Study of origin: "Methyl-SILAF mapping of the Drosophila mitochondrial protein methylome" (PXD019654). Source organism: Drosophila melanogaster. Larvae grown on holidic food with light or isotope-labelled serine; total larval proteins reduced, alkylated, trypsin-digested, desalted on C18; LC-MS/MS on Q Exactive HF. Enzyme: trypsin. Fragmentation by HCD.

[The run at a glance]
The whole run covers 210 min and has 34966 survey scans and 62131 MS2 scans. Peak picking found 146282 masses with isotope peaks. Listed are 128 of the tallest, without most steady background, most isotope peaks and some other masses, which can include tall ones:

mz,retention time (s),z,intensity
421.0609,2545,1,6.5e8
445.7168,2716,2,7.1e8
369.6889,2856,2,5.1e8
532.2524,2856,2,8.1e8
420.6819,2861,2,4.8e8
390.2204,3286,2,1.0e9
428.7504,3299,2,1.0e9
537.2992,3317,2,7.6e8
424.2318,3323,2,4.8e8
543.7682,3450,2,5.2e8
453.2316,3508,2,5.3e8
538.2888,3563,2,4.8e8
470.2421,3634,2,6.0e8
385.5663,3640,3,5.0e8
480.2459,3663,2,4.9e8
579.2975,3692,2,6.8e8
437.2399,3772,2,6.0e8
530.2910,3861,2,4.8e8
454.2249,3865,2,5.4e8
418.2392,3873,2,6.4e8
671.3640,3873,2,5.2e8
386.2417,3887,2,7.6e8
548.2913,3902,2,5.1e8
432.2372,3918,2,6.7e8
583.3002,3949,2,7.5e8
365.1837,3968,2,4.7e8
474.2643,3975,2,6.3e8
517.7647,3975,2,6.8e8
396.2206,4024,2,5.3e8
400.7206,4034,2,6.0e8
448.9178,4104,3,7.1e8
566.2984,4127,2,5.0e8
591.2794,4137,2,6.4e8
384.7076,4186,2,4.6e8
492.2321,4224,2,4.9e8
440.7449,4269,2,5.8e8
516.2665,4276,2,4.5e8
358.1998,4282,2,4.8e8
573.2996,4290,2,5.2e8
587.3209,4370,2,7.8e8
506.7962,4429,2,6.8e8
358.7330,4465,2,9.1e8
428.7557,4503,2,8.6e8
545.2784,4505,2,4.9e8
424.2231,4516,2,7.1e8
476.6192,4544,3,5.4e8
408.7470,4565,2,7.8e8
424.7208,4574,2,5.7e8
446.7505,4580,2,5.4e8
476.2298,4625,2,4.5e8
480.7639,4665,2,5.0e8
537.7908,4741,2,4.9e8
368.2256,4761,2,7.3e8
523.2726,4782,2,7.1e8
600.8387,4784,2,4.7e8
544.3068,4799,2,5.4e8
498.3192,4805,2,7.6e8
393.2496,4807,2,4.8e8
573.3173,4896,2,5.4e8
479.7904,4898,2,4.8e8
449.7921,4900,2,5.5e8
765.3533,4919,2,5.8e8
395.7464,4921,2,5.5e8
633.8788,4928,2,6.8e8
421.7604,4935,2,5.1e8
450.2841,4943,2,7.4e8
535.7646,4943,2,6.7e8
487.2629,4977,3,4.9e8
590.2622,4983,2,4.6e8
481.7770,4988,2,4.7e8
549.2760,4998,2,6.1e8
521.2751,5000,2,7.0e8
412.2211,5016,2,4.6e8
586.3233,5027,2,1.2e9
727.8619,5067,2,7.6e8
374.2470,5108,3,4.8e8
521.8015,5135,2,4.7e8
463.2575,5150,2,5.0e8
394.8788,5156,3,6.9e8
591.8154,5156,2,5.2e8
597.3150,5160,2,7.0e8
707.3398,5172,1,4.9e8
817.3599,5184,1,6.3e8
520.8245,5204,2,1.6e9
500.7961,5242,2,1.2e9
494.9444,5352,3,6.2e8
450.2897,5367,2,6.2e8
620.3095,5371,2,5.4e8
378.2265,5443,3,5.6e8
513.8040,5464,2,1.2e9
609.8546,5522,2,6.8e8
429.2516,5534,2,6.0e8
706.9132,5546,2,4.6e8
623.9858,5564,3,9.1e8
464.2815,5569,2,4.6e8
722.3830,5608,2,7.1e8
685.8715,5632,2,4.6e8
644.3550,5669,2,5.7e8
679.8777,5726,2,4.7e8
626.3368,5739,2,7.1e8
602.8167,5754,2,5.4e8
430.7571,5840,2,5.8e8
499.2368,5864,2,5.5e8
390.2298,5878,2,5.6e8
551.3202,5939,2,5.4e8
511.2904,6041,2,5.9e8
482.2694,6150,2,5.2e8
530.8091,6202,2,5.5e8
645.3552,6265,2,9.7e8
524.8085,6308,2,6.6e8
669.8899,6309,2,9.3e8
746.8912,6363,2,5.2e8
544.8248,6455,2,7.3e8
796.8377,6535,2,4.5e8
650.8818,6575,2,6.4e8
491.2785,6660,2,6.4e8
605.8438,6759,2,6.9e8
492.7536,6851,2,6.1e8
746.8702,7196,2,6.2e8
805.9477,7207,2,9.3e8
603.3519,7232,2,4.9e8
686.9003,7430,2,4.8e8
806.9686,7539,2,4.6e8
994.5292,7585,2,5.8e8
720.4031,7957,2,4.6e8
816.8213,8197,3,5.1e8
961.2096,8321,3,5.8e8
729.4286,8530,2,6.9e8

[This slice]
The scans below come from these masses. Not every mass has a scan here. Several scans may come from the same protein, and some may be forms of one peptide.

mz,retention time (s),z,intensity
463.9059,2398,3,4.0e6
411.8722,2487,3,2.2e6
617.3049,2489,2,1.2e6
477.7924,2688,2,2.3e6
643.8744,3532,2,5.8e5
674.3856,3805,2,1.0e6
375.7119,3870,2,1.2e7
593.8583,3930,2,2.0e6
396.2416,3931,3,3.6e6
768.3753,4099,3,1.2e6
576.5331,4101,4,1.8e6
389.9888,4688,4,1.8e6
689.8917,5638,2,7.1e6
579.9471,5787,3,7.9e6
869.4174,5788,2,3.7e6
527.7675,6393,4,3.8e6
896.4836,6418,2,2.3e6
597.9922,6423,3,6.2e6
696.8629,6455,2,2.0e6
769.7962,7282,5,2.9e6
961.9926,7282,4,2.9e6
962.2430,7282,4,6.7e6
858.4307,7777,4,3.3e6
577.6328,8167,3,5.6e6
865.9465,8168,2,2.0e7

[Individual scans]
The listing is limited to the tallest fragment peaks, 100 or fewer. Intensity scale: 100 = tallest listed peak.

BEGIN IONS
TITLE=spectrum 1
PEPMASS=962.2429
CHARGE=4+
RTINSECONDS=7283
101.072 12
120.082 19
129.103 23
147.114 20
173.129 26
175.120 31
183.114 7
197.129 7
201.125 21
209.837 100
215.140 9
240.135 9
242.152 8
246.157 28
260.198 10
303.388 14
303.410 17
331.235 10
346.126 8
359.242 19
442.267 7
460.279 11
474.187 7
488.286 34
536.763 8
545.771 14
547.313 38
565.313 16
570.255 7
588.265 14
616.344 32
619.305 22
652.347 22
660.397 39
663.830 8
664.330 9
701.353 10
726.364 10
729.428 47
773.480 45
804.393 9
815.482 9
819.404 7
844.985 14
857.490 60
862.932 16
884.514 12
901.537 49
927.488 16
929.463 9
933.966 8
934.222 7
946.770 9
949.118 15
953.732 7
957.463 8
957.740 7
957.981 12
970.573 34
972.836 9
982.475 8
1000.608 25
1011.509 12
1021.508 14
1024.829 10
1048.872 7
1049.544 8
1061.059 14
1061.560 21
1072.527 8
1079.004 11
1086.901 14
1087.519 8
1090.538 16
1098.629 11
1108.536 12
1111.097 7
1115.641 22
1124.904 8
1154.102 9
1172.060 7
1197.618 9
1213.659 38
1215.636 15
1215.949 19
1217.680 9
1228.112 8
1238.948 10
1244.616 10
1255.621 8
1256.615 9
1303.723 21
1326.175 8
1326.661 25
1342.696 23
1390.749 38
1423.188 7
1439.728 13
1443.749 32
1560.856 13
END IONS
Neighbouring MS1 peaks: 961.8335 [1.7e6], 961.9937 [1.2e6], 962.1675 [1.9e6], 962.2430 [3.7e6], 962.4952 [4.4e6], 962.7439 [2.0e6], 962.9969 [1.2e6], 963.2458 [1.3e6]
Best match: LSGSQDLLDHKEQSSVSETDKGISSTDVQLLSEALK at M+1, confident, 99%
Explained peaks:
901.537 → y8
773.480 → y7
660.397 → y6
1390.749 → y13
547.313 → y5
173.129 → a2
1000.608 → y9
129.103 → y1-H2O
1115.641 → y10
1061.560 → y20++ isotope
1303.723 → y12
201.125 → b2
147.114 → y1
862.932 → b16++
949.118 → b27+++
588.265 → b6
844.985 → y16++
1061.059 → y20++
1560.856 → y15
101.072 → immonium Q
884.514 → y8-NH3
1079.004 → b20++
460.279 → y4
726.364 → b13++
331.235 → y3
1024.829 → b29+++
701.353 → b7
260.198 → y2
1244.616 → y35+++
804.393 → b15-H2O++
972.836 → y27+++
929.463 → b9
1154.102 → y22++
240.135 → b3-H2O
1197.618 → y23++
346.126 → int ETD
1326.175 → y25++
1124.904 → y31+++
1228.112 → b23++
1048.872 → y29+++
442.267 → y4-H2O
1423.188 → b27++
183.114 → b2-H2O
570.255 → b6-H2O
957.740 → precursor-NH3++++

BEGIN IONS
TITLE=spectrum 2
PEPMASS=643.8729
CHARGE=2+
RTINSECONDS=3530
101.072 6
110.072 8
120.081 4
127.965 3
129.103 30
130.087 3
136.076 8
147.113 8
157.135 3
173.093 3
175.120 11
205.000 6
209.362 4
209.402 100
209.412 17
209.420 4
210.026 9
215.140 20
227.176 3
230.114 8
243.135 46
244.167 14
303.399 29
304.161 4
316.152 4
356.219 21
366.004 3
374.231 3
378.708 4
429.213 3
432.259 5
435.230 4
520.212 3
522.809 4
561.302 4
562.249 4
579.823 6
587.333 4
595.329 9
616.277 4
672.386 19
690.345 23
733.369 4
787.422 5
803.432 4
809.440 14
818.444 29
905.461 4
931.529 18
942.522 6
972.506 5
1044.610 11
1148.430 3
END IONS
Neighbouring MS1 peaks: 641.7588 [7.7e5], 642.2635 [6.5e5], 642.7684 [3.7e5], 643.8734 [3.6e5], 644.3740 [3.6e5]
Best match: IEIIKEEERK, confident, 99%
Explained peaks:
243.135 → b2
129.103 → y1-H2O
818.444 → y6
690.345 → y5
356.219 → b3
215.140 → a2
931.529 → y7
1044.610 → y8
147.113 → y1
432.259 → y3
561.302 → y4
522.809 → y8++
587.333 → y9++
130.087 → y1-NH3

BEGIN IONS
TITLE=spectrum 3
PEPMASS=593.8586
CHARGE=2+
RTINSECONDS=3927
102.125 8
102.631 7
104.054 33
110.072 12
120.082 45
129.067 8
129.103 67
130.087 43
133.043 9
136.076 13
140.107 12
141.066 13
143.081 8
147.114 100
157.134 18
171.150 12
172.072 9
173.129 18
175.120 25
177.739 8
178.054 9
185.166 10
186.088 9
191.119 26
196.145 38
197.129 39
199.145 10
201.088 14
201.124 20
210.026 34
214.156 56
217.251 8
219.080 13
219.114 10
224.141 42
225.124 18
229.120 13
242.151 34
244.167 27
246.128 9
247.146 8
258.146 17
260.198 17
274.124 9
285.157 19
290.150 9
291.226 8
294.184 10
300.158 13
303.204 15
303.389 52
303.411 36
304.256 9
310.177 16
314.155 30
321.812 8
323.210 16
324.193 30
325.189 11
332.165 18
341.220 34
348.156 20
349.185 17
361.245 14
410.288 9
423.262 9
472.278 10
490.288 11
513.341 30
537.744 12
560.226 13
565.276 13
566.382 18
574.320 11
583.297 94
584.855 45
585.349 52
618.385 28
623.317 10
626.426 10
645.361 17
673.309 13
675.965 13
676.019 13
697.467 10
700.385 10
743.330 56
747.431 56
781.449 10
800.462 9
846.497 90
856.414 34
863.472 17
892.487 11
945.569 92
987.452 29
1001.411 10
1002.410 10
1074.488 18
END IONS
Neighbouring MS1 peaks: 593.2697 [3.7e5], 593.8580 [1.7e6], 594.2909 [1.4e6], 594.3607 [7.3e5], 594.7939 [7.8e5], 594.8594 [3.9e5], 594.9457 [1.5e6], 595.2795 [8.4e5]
Best match: QLVVEKETIK, confident, 99%
Explained peaks:
147.114 → y1
945.569 → y8
846.497 → y7
129.103 → y1-H2O
747.431 → y6
214.156 → a2
585.349 → precursor-NH3++
584.855 → precursor-H2O++
130.087 → y1-NH3
224.141 → b2-H2O
242.151 → b2
341.220 → b3
324.193 → b3-NH3
618.385 → y5
225.124 → b2-NH3
260.198 → y2
323.210 → b3-H2O
361.245 → y3
490.288 → y4
472.278 → y4-H2O
423.262 → b4-NH3
Probably co-isolated: LSMLC[+57.0215]PHSSR, charge 2, m/z 594.29; its peaks: y1 175.120, b2 201.124, b3 332.165, y3 349.185, y5 583.297, y6 743.330, y7 856.414, y8 987.452, y9 1074.488

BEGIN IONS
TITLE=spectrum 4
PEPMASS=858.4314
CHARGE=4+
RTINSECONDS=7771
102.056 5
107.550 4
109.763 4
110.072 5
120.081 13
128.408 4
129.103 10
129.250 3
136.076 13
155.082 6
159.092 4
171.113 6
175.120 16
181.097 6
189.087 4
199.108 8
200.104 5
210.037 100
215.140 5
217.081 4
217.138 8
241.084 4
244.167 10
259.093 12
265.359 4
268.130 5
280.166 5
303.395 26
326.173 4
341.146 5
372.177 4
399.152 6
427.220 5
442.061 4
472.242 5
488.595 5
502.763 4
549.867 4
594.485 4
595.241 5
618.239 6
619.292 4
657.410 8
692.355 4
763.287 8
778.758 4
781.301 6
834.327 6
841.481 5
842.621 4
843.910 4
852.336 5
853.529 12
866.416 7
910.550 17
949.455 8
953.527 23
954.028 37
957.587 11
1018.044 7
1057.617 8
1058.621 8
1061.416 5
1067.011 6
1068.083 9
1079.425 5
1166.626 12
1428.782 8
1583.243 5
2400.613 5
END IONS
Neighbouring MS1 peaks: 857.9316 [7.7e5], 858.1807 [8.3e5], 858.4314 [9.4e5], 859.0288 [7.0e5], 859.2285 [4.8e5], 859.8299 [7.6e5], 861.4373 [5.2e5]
Best match: QAESSDYAASSPTVEPQQMVHIDELVATIRR at M+2, fairly confident, 90%
Explained peaks:
954.028 → y16++ isotope
953.527 → y16++
175.120 → y1
136.076 → immonium Y
1166.626 → y20++
957.587 → y8
763.287 → b7-H2O
1018.044 → y17++
618.239 → b6
834.327 → b8-H2O
781.301 → b7
399.152 → b4-NH3
200.104 → b2
427.220 → int PTVE
852.336 → b8
102.056 → immonium E
110.072 → immonium H
1079.425 → b11-H2O
326.173 → int VEP

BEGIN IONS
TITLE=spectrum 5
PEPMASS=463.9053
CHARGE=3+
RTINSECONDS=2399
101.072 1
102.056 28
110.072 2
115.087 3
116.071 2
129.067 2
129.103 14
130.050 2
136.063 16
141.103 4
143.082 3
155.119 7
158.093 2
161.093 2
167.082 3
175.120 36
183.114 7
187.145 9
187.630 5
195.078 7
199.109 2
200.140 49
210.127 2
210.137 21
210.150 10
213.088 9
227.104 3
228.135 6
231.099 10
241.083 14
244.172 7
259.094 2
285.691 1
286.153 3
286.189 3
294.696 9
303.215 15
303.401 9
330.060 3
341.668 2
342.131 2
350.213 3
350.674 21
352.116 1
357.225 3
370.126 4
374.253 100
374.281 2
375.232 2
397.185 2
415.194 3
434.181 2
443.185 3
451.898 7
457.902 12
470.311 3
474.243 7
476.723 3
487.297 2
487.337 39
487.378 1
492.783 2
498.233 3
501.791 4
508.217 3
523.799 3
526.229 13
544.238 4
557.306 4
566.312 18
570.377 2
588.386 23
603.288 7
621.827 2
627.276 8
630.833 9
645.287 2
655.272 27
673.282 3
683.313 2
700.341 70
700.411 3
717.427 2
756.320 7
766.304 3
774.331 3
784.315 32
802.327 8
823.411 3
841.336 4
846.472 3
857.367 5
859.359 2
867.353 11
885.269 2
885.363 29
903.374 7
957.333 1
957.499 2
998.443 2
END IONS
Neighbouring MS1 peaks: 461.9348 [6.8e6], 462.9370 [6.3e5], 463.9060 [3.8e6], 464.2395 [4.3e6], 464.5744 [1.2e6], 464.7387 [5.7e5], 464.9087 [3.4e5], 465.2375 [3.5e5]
Best match: EEEREETIAKR, confident, 99%
Explained peaks:
374.253 → y3
200.140 → int AK
487.337 → y4
175.120 → y1
784.315 → b6-H2O
885.363 → b7-H2O
102.056 → a1
655.272 → b5-H2O
588.386 → y5
566.312 → y9++
303.215 → y2
241.083 → b2-H2O
526.229 → b4-H2O
457.902 → precursor-H2O+++
231.099 → a2
630.833 → y10++
294.696 → y5++
802.327 → b6
903.374 → b7
244.172 → y4++
187.630 → y3++
501.791 → y8++
544.238 → b4
370.126 → b3-H2O
557.306 → y9-H2O++
350.213 → y6-H2O++
443.185 → b7-H2O++
357.225 → y3-NH3
415.194 → int EER
286.189 → y2-NH3
673.282 → b5
286.153 → int ER
470.311 → y4-NH3
774.331 → a6
846.472 → y7
645.287 → a5
259.094 → b2
570.377 → y5-H2O
397.185 → int EER-H2O
998.443 → b8-H2O
717.427 → y6
621.827 → y10-H2O++
158.093 → y1-NH3
492.783 → y8-H2O++
285.691 → y5-H2O++

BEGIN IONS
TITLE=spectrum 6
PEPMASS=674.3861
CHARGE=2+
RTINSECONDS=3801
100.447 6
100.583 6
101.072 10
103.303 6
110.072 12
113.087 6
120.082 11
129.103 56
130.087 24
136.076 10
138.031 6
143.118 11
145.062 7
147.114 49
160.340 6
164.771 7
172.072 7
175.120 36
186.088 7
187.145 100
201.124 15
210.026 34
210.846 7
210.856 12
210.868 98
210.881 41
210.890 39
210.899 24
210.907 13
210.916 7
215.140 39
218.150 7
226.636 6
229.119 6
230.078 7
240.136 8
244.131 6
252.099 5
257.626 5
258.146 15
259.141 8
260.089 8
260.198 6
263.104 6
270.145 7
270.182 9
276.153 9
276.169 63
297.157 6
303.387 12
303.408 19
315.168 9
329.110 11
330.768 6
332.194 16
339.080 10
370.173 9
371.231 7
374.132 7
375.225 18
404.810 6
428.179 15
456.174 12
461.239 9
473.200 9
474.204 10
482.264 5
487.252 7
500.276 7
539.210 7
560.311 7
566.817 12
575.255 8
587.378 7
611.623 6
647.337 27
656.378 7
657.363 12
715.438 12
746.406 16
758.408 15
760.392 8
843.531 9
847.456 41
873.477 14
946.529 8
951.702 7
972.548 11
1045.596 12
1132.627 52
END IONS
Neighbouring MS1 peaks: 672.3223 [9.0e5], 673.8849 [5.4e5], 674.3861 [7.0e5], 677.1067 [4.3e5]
Best match: TLSSDKQLVVEK at M+1, confident, 99%
Explained peaks:
187.145 → a2
129.103 → y1-H2O
1132.627 → y10
147.114 → y1
215.140 → b2
130.087 → y1-NH3
375.225 → y3
258.146 → y2-H2O
873.477 → b8
566.817 → y10++
1045.596 → y9
715.438 → y6
972.548 → b9
101.072 → immonium Q
843.531 → y7
276.153 → y2
760.392 → b7
587.378 → y5

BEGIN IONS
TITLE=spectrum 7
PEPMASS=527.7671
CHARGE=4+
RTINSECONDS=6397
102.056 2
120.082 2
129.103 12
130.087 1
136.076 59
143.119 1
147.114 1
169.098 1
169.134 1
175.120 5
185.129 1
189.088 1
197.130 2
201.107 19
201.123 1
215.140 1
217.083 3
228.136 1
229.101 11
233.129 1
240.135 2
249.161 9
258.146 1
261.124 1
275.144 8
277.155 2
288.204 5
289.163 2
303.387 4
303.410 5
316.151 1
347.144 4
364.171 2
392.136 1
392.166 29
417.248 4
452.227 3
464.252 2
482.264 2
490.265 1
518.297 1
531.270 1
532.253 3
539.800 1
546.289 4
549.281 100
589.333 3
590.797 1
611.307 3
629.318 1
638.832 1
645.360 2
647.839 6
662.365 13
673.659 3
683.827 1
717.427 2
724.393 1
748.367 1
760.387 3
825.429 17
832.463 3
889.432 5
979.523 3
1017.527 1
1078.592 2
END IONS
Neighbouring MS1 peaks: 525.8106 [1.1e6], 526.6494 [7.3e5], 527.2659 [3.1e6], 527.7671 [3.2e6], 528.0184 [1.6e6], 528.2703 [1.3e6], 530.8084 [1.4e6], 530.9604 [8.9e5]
Best match: ELKEELADYKEDVEELR, confident, 98%
Explained peaks:
136.076 → immonium Y
288.204 → y2
889.432 → y7
175.120 → y1
546.289 → y4
417.248 → y3
611.307 → b5-H2O
760.387 → y6
102.056 → a1
482.264 → b4-H2O
645.360 → y5
215.140 → a2
629.318 → b5
590.797 → y9++
1017.527 → y8
683.827 → y11++
724.393 → b6-H2O

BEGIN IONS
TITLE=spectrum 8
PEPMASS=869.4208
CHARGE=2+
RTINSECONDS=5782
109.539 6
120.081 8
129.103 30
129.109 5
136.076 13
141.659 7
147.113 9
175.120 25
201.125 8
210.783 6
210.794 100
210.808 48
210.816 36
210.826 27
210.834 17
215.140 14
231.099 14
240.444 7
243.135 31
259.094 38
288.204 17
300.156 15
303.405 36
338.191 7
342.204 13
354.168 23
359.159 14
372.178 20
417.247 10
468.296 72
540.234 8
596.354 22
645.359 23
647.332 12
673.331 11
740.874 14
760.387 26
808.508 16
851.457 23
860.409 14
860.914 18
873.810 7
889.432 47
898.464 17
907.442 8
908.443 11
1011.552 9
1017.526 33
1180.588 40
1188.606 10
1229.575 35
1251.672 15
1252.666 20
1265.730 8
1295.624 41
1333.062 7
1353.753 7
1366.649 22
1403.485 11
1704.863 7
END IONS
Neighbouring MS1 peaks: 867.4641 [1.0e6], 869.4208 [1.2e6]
Relative to scan 7, this peptide measures about 370.21 Da lighter. Recurring here: that scan's y1, y2, y3, y5, y6, y7 and y8.
Best match: EELADYKEDVEELR, confident, 99%
Explained peaks:
889.432 → y7
1295.624 → y10
1180.588 → y9
259.094 → b2
1017.526 → y8
760.387 → y6
175.120 → y1
645.359 → y5
354.168 → b3-H2O
1366.649 → y11
372.178 → b3
860.914 → precursor-H2O++ isotope
288.204 → y2
300.156 → int LAD
860.409 → precursor-H2O++
231.099 → a2
136.076 → immonium Y
417.247 → y3
540.234 → b5-H2O

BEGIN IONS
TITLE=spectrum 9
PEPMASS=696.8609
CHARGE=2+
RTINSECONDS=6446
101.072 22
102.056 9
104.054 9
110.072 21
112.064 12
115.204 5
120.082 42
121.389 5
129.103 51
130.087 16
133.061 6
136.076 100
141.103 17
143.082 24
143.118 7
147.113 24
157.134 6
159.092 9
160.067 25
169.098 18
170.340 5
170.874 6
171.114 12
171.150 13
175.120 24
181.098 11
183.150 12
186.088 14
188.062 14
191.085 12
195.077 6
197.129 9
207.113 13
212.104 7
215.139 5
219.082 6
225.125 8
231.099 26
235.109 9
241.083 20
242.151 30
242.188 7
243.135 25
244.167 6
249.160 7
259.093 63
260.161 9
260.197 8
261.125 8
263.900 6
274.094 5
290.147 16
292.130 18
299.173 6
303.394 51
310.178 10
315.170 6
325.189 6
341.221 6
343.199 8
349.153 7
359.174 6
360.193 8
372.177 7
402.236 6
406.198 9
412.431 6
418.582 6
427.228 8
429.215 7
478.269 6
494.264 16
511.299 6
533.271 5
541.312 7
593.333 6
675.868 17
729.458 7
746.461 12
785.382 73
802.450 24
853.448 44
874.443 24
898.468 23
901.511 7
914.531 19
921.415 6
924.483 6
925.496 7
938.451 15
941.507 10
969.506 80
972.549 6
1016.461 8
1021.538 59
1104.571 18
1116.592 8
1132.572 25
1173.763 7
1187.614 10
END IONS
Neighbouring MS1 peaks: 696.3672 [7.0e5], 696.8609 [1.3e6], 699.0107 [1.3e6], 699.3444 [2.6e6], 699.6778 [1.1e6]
Best match: EEIPAPYVFAEK, fairly confident, 90%
Explained peaks:
136.076 → immonium Y
259.093 → b2
1021.538 → y9
129.103 → y1-H2O
853.448 → y7
120.082 → immonium F
231.099 → a2
147.113 → y1
241.083 → b2-H2O
130.087 → y1-NH3
494.264 → y4
102.056 → a1
427.228 → y7++
360.193 → int PYV
372.177 → b3
429.215 → int PAPY
593.333 → y5
924.483 → y8

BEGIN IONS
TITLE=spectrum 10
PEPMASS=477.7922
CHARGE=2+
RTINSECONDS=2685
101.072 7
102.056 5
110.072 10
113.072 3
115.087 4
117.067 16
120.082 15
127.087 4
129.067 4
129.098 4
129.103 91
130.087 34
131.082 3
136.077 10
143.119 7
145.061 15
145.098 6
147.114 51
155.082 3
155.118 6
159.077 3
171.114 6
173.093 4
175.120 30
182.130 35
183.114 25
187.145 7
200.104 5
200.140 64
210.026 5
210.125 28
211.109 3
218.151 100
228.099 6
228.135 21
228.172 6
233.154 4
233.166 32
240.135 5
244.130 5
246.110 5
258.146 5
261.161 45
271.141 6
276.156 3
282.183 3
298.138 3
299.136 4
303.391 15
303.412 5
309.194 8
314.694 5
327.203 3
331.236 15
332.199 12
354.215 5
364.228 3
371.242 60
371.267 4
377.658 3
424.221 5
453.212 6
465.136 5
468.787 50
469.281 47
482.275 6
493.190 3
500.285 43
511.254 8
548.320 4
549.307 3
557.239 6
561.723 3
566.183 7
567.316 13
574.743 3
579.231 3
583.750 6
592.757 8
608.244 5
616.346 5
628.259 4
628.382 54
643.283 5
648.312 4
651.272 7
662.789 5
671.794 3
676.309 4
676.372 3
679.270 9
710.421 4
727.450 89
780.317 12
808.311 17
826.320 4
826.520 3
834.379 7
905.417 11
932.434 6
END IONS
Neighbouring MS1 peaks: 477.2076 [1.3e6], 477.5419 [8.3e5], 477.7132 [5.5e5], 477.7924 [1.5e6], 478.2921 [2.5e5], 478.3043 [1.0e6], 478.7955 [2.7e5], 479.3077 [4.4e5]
Best match: QVVKEPVR, confident, 99%
Explained peaks:
727.450 → y6
200.140 → a2
371.242 → y3
628.382 → y5
468.787 → precursor-H2O++
469.281 → precursor-NH3++
500.285 → y4
175.120 → y1
210.125 → b2-H2O
228.135 → b2
567.316 → b5-NH3
332.199 → b6-H2O++
309.194 → b3-H2O
101.072 → a1
482.275 → y4-H2O
102.056 → immonium E
354.215 → y3-NH3
314.694 → y5++
710.421 → y6-NH3
364.228 → y6++
327.203 → b3
211.109 → b2-NH3
826.520 → y7

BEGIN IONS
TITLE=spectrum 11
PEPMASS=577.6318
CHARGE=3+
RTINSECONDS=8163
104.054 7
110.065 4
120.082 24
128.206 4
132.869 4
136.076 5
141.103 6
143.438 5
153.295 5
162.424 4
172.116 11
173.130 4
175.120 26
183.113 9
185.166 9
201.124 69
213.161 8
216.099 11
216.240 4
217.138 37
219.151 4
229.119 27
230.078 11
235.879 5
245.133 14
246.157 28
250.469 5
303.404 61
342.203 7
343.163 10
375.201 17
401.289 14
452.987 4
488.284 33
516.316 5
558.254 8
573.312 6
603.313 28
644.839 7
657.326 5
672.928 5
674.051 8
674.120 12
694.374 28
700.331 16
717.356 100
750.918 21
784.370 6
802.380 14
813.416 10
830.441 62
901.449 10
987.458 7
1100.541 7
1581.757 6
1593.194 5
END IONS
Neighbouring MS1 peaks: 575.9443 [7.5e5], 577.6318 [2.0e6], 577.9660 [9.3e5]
Best match: MISQLDNVLNDLEAR, confident, 99%
Explained peaks:
717.356 → y6
201.124 → int IS
830.441 → y7
217.138 → a2
488.284 → y4
603.313 → y5
246.157 → y2
229.119 → int LD
175.120 → y1
375.201 → y3
700.331 → y6-NH3
245.133 → b2
802.380 → b7
230.078 → int DN
216.099 → int SQ
901.449 → b8
343.163 → int LDN
813.416 → y7-NH3
185.166 → int VL-CO
183.113 → int IS-H2O
213.161 → int VL
104.054 → immonium M
784.370 → b7-H2O
573.312 → b5
173.130 → int IS-CO

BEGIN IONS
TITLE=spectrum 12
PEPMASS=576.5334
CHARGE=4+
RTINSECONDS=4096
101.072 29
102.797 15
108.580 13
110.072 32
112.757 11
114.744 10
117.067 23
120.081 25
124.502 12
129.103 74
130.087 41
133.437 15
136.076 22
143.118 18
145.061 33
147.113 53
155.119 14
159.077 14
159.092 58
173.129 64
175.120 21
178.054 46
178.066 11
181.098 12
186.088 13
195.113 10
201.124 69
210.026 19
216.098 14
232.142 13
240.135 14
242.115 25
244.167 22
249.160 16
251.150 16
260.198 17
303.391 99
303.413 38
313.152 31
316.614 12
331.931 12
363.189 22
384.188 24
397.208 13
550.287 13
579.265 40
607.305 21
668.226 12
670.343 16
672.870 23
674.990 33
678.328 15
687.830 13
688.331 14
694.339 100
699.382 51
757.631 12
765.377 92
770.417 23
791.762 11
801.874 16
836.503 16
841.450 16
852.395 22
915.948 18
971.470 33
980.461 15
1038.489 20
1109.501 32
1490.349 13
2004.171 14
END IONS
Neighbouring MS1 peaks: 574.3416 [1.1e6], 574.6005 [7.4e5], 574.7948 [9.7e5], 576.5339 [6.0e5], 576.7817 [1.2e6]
Best match: LSGSQDLLDHKEQSSVSETDK, confident, 99%
Explained peaks:
765.377 → y7
129.103 → y1-H2O
201.124 → b2
173.129 → a2
147.113 → y1
130.087 → y1-NH3
579.265 → y5
971.470 → y17-NH3++
1109.501 → y10
110.072 → immonium H
101.072 → immonium Q
363.189 → y3
852.395 → y8
915.948 → y16++
801.874 → y14++
678.328 → y6
980.461 → y9
240.135 → b3-H2O
688.331 → y12++ isotope
687.830 → y12++

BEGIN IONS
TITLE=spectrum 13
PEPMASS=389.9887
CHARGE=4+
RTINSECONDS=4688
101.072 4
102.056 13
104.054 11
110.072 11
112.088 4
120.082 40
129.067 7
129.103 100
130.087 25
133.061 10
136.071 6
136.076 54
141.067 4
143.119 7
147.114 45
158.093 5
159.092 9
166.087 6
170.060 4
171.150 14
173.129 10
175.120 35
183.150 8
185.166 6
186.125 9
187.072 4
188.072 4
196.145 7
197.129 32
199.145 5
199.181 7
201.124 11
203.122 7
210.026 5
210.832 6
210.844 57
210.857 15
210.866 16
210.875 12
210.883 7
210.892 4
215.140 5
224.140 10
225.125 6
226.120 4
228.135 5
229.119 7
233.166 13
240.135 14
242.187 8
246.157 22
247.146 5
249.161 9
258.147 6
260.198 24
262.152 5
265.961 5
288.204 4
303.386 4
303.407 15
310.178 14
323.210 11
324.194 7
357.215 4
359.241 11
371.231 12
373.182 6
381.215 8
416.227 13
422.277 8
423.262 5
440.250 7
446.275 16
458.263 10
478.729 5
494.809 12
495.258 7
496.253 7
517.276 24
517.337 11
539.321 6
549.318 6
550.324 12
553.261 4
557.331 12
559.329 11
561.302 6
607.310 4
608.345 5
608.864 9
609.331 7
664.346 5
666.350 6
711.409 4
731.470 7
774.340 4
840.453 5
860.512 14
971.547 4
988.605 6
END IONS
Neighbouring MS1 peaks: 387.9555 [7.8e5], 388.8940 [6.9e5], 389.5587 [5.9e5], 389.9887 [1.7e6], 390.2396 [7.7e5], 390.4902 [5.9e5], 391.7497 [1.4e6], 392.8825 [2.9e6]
Compared with scan 3, this peptide measures about 370.22 Da heavier. The peaks in common include that scan's y1 and y2. Moved by the same mass: scan 3's y3 to 731.470 (y6 here), y4 to 860.512 (y7 here), y5 to 988.605 (y8 here).
Best match: QLVVEKETIKELK, confident, 99%
Explained peaks:
129.103 → y1-H2O
147.114 → y1
130.087 → y1-NH3
260.198 → y2
860.512 → y7
102.056 → immonium E
494.809 → y8++
550.324 → y9-H2O++
371.231 → y3-H2O
323.210 → b3-H2O
559.329 → y9++
517.337 → y4
224.140 → b2-H2O
608.864 → y10++
422.277 → b4-H2O
324.194 → b3-NH3
731.470 → y6
225.125 → b2-NH3
988.605 → y8
423.262 → b4-NH3
101.072 → a1
Probably co-isolated: KLDTVINAYK, charge 3, m/z 388.89; its peaks: b2 242.187, y2 310.178, b3 357.215, y3 381.215, b4 458.263, y4 495.258, b5 557.331, y5 608.345

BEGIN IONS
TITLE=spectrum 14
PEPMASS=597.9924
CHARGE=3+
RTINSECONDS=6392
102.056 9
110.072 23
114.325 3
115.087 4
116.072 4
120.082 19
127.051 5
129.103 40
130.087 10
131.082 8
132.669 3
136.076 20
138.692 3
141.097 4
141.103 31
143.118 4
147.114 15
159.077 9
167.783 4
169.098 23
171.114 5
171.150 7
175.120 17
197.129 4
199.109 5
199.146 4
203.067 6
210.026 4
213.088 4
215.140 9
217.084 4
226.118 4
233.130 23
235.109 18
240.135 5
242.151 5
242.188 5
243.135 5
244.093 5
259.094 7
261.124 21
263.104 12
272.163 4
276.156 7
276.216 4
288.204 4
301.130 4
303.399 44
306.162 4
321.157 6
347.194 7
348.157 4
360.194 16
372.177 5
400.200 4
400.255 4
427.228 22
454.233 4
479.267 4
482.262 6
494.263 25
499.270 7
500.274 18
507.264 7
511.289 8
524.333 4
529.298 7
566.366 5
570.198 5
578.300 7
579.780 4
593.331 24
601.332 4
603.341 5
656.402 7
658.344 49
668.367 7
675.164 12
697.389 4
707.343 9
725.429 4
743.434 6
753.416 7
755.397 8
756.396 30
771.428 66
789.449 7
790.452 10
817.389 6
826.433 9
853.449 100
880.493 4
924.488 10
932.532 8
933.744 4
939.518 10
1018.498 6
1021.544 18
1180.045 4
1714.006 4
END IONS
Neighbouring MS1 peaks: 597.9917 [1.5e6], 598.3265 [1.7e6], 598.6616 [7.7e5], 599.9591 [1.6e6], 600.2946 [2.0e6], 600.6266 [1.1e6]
Relative to scan 9, the neutral mass is about 399.25 Da heavier. The peaks in common include scan 9's y1, y4, y5, y7, y7++, y8 and y9. Moved by the same mass: that scan's b2 to 658.344 (b6 here), b3 to 771.428 (b7 here).
Best match: SAIKEEIPAPYVFAEK, confident, 99%
Explained peaks:
853.449 → y7
771.428 → b7
658.344 → b6
129.103 → y1-H2O
141.103 → int PA-CO
756.396 → y6
494.263 → y4
593.331 → y5
233.130 → int PY-CO
169.098 → int PA
427.228 → y7++
261.124 → int PY
136.076 → immonium Y
120.082 → immonium F
500.274 → int IKEE
1021.544 → y9
360.194 → int PYV
147.114 → y1
924.488 → y8
130.087 → y1-NH3
939.518 → b9
215.140 → int EI-CO
159.077 → b2
102.056 → immonium E
707.343 → int PYVFAE
511.289 → b5-H2O
131.082 → a2
753.416 → b7-H2O
507.264 → int PYVF
276.156 → y2
347.194 → y3
259.094 → int EE
578.300 → int PYVFA
529.298 → b5
743.434 → a7
242.188 → int IK
243.135 → int EI
372.177 → int EEI
400.255 → b4
348.157 → int FAE
272.163 → b3
454.233 → y8-NH3++

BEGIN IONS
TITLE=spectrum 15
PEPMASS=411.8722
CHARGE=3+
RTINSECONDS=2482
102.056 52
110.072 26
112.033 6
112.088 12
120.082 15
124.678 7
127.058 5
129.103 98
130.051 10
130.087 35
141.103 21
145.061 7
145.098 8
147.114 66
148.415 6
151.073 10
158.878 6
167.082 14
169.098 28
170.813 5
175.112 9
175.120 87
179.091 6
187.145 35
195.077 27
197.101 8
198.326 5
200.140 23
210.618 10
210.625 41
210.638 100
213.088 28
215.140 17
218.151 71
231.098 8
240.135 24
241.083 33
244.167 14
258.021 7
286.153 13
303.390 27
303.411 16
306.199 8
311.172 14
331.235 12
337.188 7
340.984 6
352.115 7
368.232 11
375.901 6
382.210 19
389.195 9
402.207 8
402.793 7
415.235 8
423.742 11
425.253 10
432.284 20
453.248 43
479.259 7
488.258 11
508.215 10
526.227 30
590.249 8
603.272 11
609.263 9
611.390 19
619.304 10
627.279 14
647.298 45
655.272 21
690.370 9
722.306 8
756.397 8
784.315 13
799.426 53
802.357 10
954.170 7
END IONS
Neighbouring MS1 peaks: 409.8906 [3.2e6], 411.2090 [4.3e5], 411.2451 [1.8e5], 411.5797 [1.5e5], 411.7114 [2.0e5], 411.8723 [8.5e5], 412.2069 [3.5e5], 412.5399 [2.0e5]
Against scan 5, this peptide measures about 156.10 Da lighter. Shifted by that mass: scan 5's y2 to 147.114 (y1 here), y3 to 218.151 (y2 here), y4 to 331.235 (y3 here), y5 to 432.284 (y4 here), y7 to 690.370 (y6 here).
Best match: EEEREETIAK, confident, 99%
Explained peaks:
129.103 → y1-H2O
218.151 → y2
147.114 → y1
102.056 → a1
130.087 → y1-NH3
241.083 → b2-H2O
526.227 → b4-H2O
200.140 → y2-H2O
655.272 → b5-H2O
432.284 → y4
784.315 → b6-H2O
112.088 → immonium R-NH3
331.235 → y3
423.742 → y7++
488.258 → y8++
690.370 → y6
231.098 → a2
479.259 → y8-H2O++

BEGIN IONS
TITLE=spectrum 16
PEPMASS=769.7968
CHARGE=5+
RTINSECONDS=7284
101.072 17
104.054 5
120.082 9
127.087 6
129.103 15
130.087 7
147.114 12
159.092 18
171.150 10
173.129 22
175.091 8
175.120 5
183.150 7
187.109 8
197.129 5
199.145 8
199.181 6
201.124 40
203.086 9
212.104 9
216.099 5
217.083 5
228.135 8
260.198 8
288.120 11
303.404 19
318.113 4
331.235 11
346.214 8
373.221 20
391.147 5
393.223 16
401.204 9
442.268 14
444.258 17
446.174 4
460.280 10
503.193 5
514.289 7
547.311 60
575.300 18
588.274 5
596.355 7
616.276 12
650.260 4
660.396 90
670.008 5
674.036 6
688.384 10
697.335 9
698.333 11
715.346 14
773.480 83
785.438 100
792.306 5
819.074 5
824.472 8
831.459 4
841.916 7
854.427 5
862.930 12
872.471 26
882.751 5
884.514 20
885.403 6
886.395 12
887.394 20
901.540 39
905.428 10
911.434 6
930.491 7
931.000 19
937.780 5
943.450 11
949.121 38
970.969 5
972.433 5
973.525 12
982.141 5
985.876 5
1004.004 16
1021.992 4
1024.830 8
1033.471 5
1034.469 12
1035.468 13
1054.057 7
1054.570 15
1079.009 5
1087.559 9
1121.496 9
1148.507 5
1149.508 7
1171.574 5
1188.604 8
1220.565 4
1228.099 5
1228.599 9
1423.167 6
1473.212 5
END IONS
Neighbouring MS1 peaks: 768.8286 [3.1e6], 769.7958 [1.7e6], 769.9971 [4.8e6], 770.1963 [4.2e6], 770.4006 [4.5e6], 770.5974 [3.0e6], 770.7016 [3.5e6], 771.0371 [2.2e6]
Best match: LSGSQDLLDHKEQSSVSETDKGISSTDVQLLSEALK, fairly confident, 90%
Explained peaks:
660.396 → y6
773.480 → y7
547.311 → y5
201.124 → b2
901.540 → y8
949.121 → b27+++
173.129 → a2
884.514 → y8-NH3
101.072 → immonium Q
129.103 → y1-H2O
442.268 → y4-H2O
862.930 → b16++
147.114 → y1
288.120 → int SEA
331.235 → y3
460.280 → y4
1228.599 → b23++ isotope
401.204 → int LSEA
1024.830 → b29+++
187.109 → int SV
260.198 → y2
228.135 → int VQ
130.087 → y1-NH3
1423.167 → b27++
1079.009 → b20++
1228.099 → b23++
1171.574 → b22++
217.083 → int SE
391.147 → int SSTD
819.074 → b23+++
970.969 → b18++
216.099 → int SQ
982.141 → b28+++

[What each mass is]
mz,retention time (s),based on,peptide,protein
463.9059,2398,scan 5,EEEREETIAKR,Letm1
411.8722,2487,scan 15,EEEREETIAK,Letm1
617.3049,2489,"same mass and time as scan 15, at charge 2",EEEREETIAK,Letm1
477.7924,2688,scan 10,QVVKEPVR,Letm1
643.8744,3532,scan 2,IEIIKEEERK,Letm1
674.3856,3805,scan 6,TLSSDKQLVVEK at M+1,Letm1
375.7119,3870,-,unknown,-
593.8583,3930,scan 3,QLVVEKETIK,Letm1
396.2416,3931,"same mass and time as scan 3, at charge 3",QLVVEKETIK,Letm1
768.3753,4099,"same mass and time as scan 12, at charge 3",LSGSQDLLDHKEQSSVSETDK,Letm1
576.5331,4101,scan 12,LSGSQDLLDHKEQSSVSETDK,Letm1
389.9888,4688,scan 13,QLVVEKETIKELK,Letm1
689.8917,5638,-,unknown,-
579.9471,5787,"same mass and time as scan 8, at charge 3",EELADYKEDVEELR,Letm1
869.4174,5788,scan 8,EELADYKEDVEELR,Letm1
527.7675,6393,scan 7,ELKEELADYKEDVEELR,Letm1
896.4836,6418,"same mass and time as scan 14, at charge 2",SAIKEEIPAPYVFAEK,Letm1
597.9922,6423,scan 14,SAIKEEIPAPYVFAEK,Letm1
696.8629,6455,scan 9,EEIPAPYVFAEK,Letm1
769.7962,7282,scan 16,LSGSQDLLDHKEQSSVSETDKGISSTDVQLLSEALK,Letm1
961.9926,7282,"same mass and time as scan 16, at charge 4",LSGSQDLLDHKEQSSVSETDKGISSTDVQLLSEALK,Letm1
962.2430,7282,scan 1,LSGSQDLLDHKEQSSVSETDKGISSTDVQLLSEALK at M+1,Letm1
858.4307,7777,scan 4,QAESSDYAASSPTVEPQQMVHIDELVATIRR at M+2,Letm1
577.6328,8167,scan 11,MISQLDNVLNDLEAR,Letm1
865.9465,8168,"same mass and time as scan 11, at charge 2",MISQLDNVLNDLEAR,Letm1

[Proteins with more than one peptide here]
- Scans 1, 2, 3, 4, 5, 6, 7, 8, 9, 10, 11, 12, 13, 14, 15 and 16: 15 peptides of Mitochondrial proton/calcium exchanger protein (Letm1, P91927). These scans cover residues 493-502, 508-603, 607-614, 629-643 and 649-679 of its 1013 residues.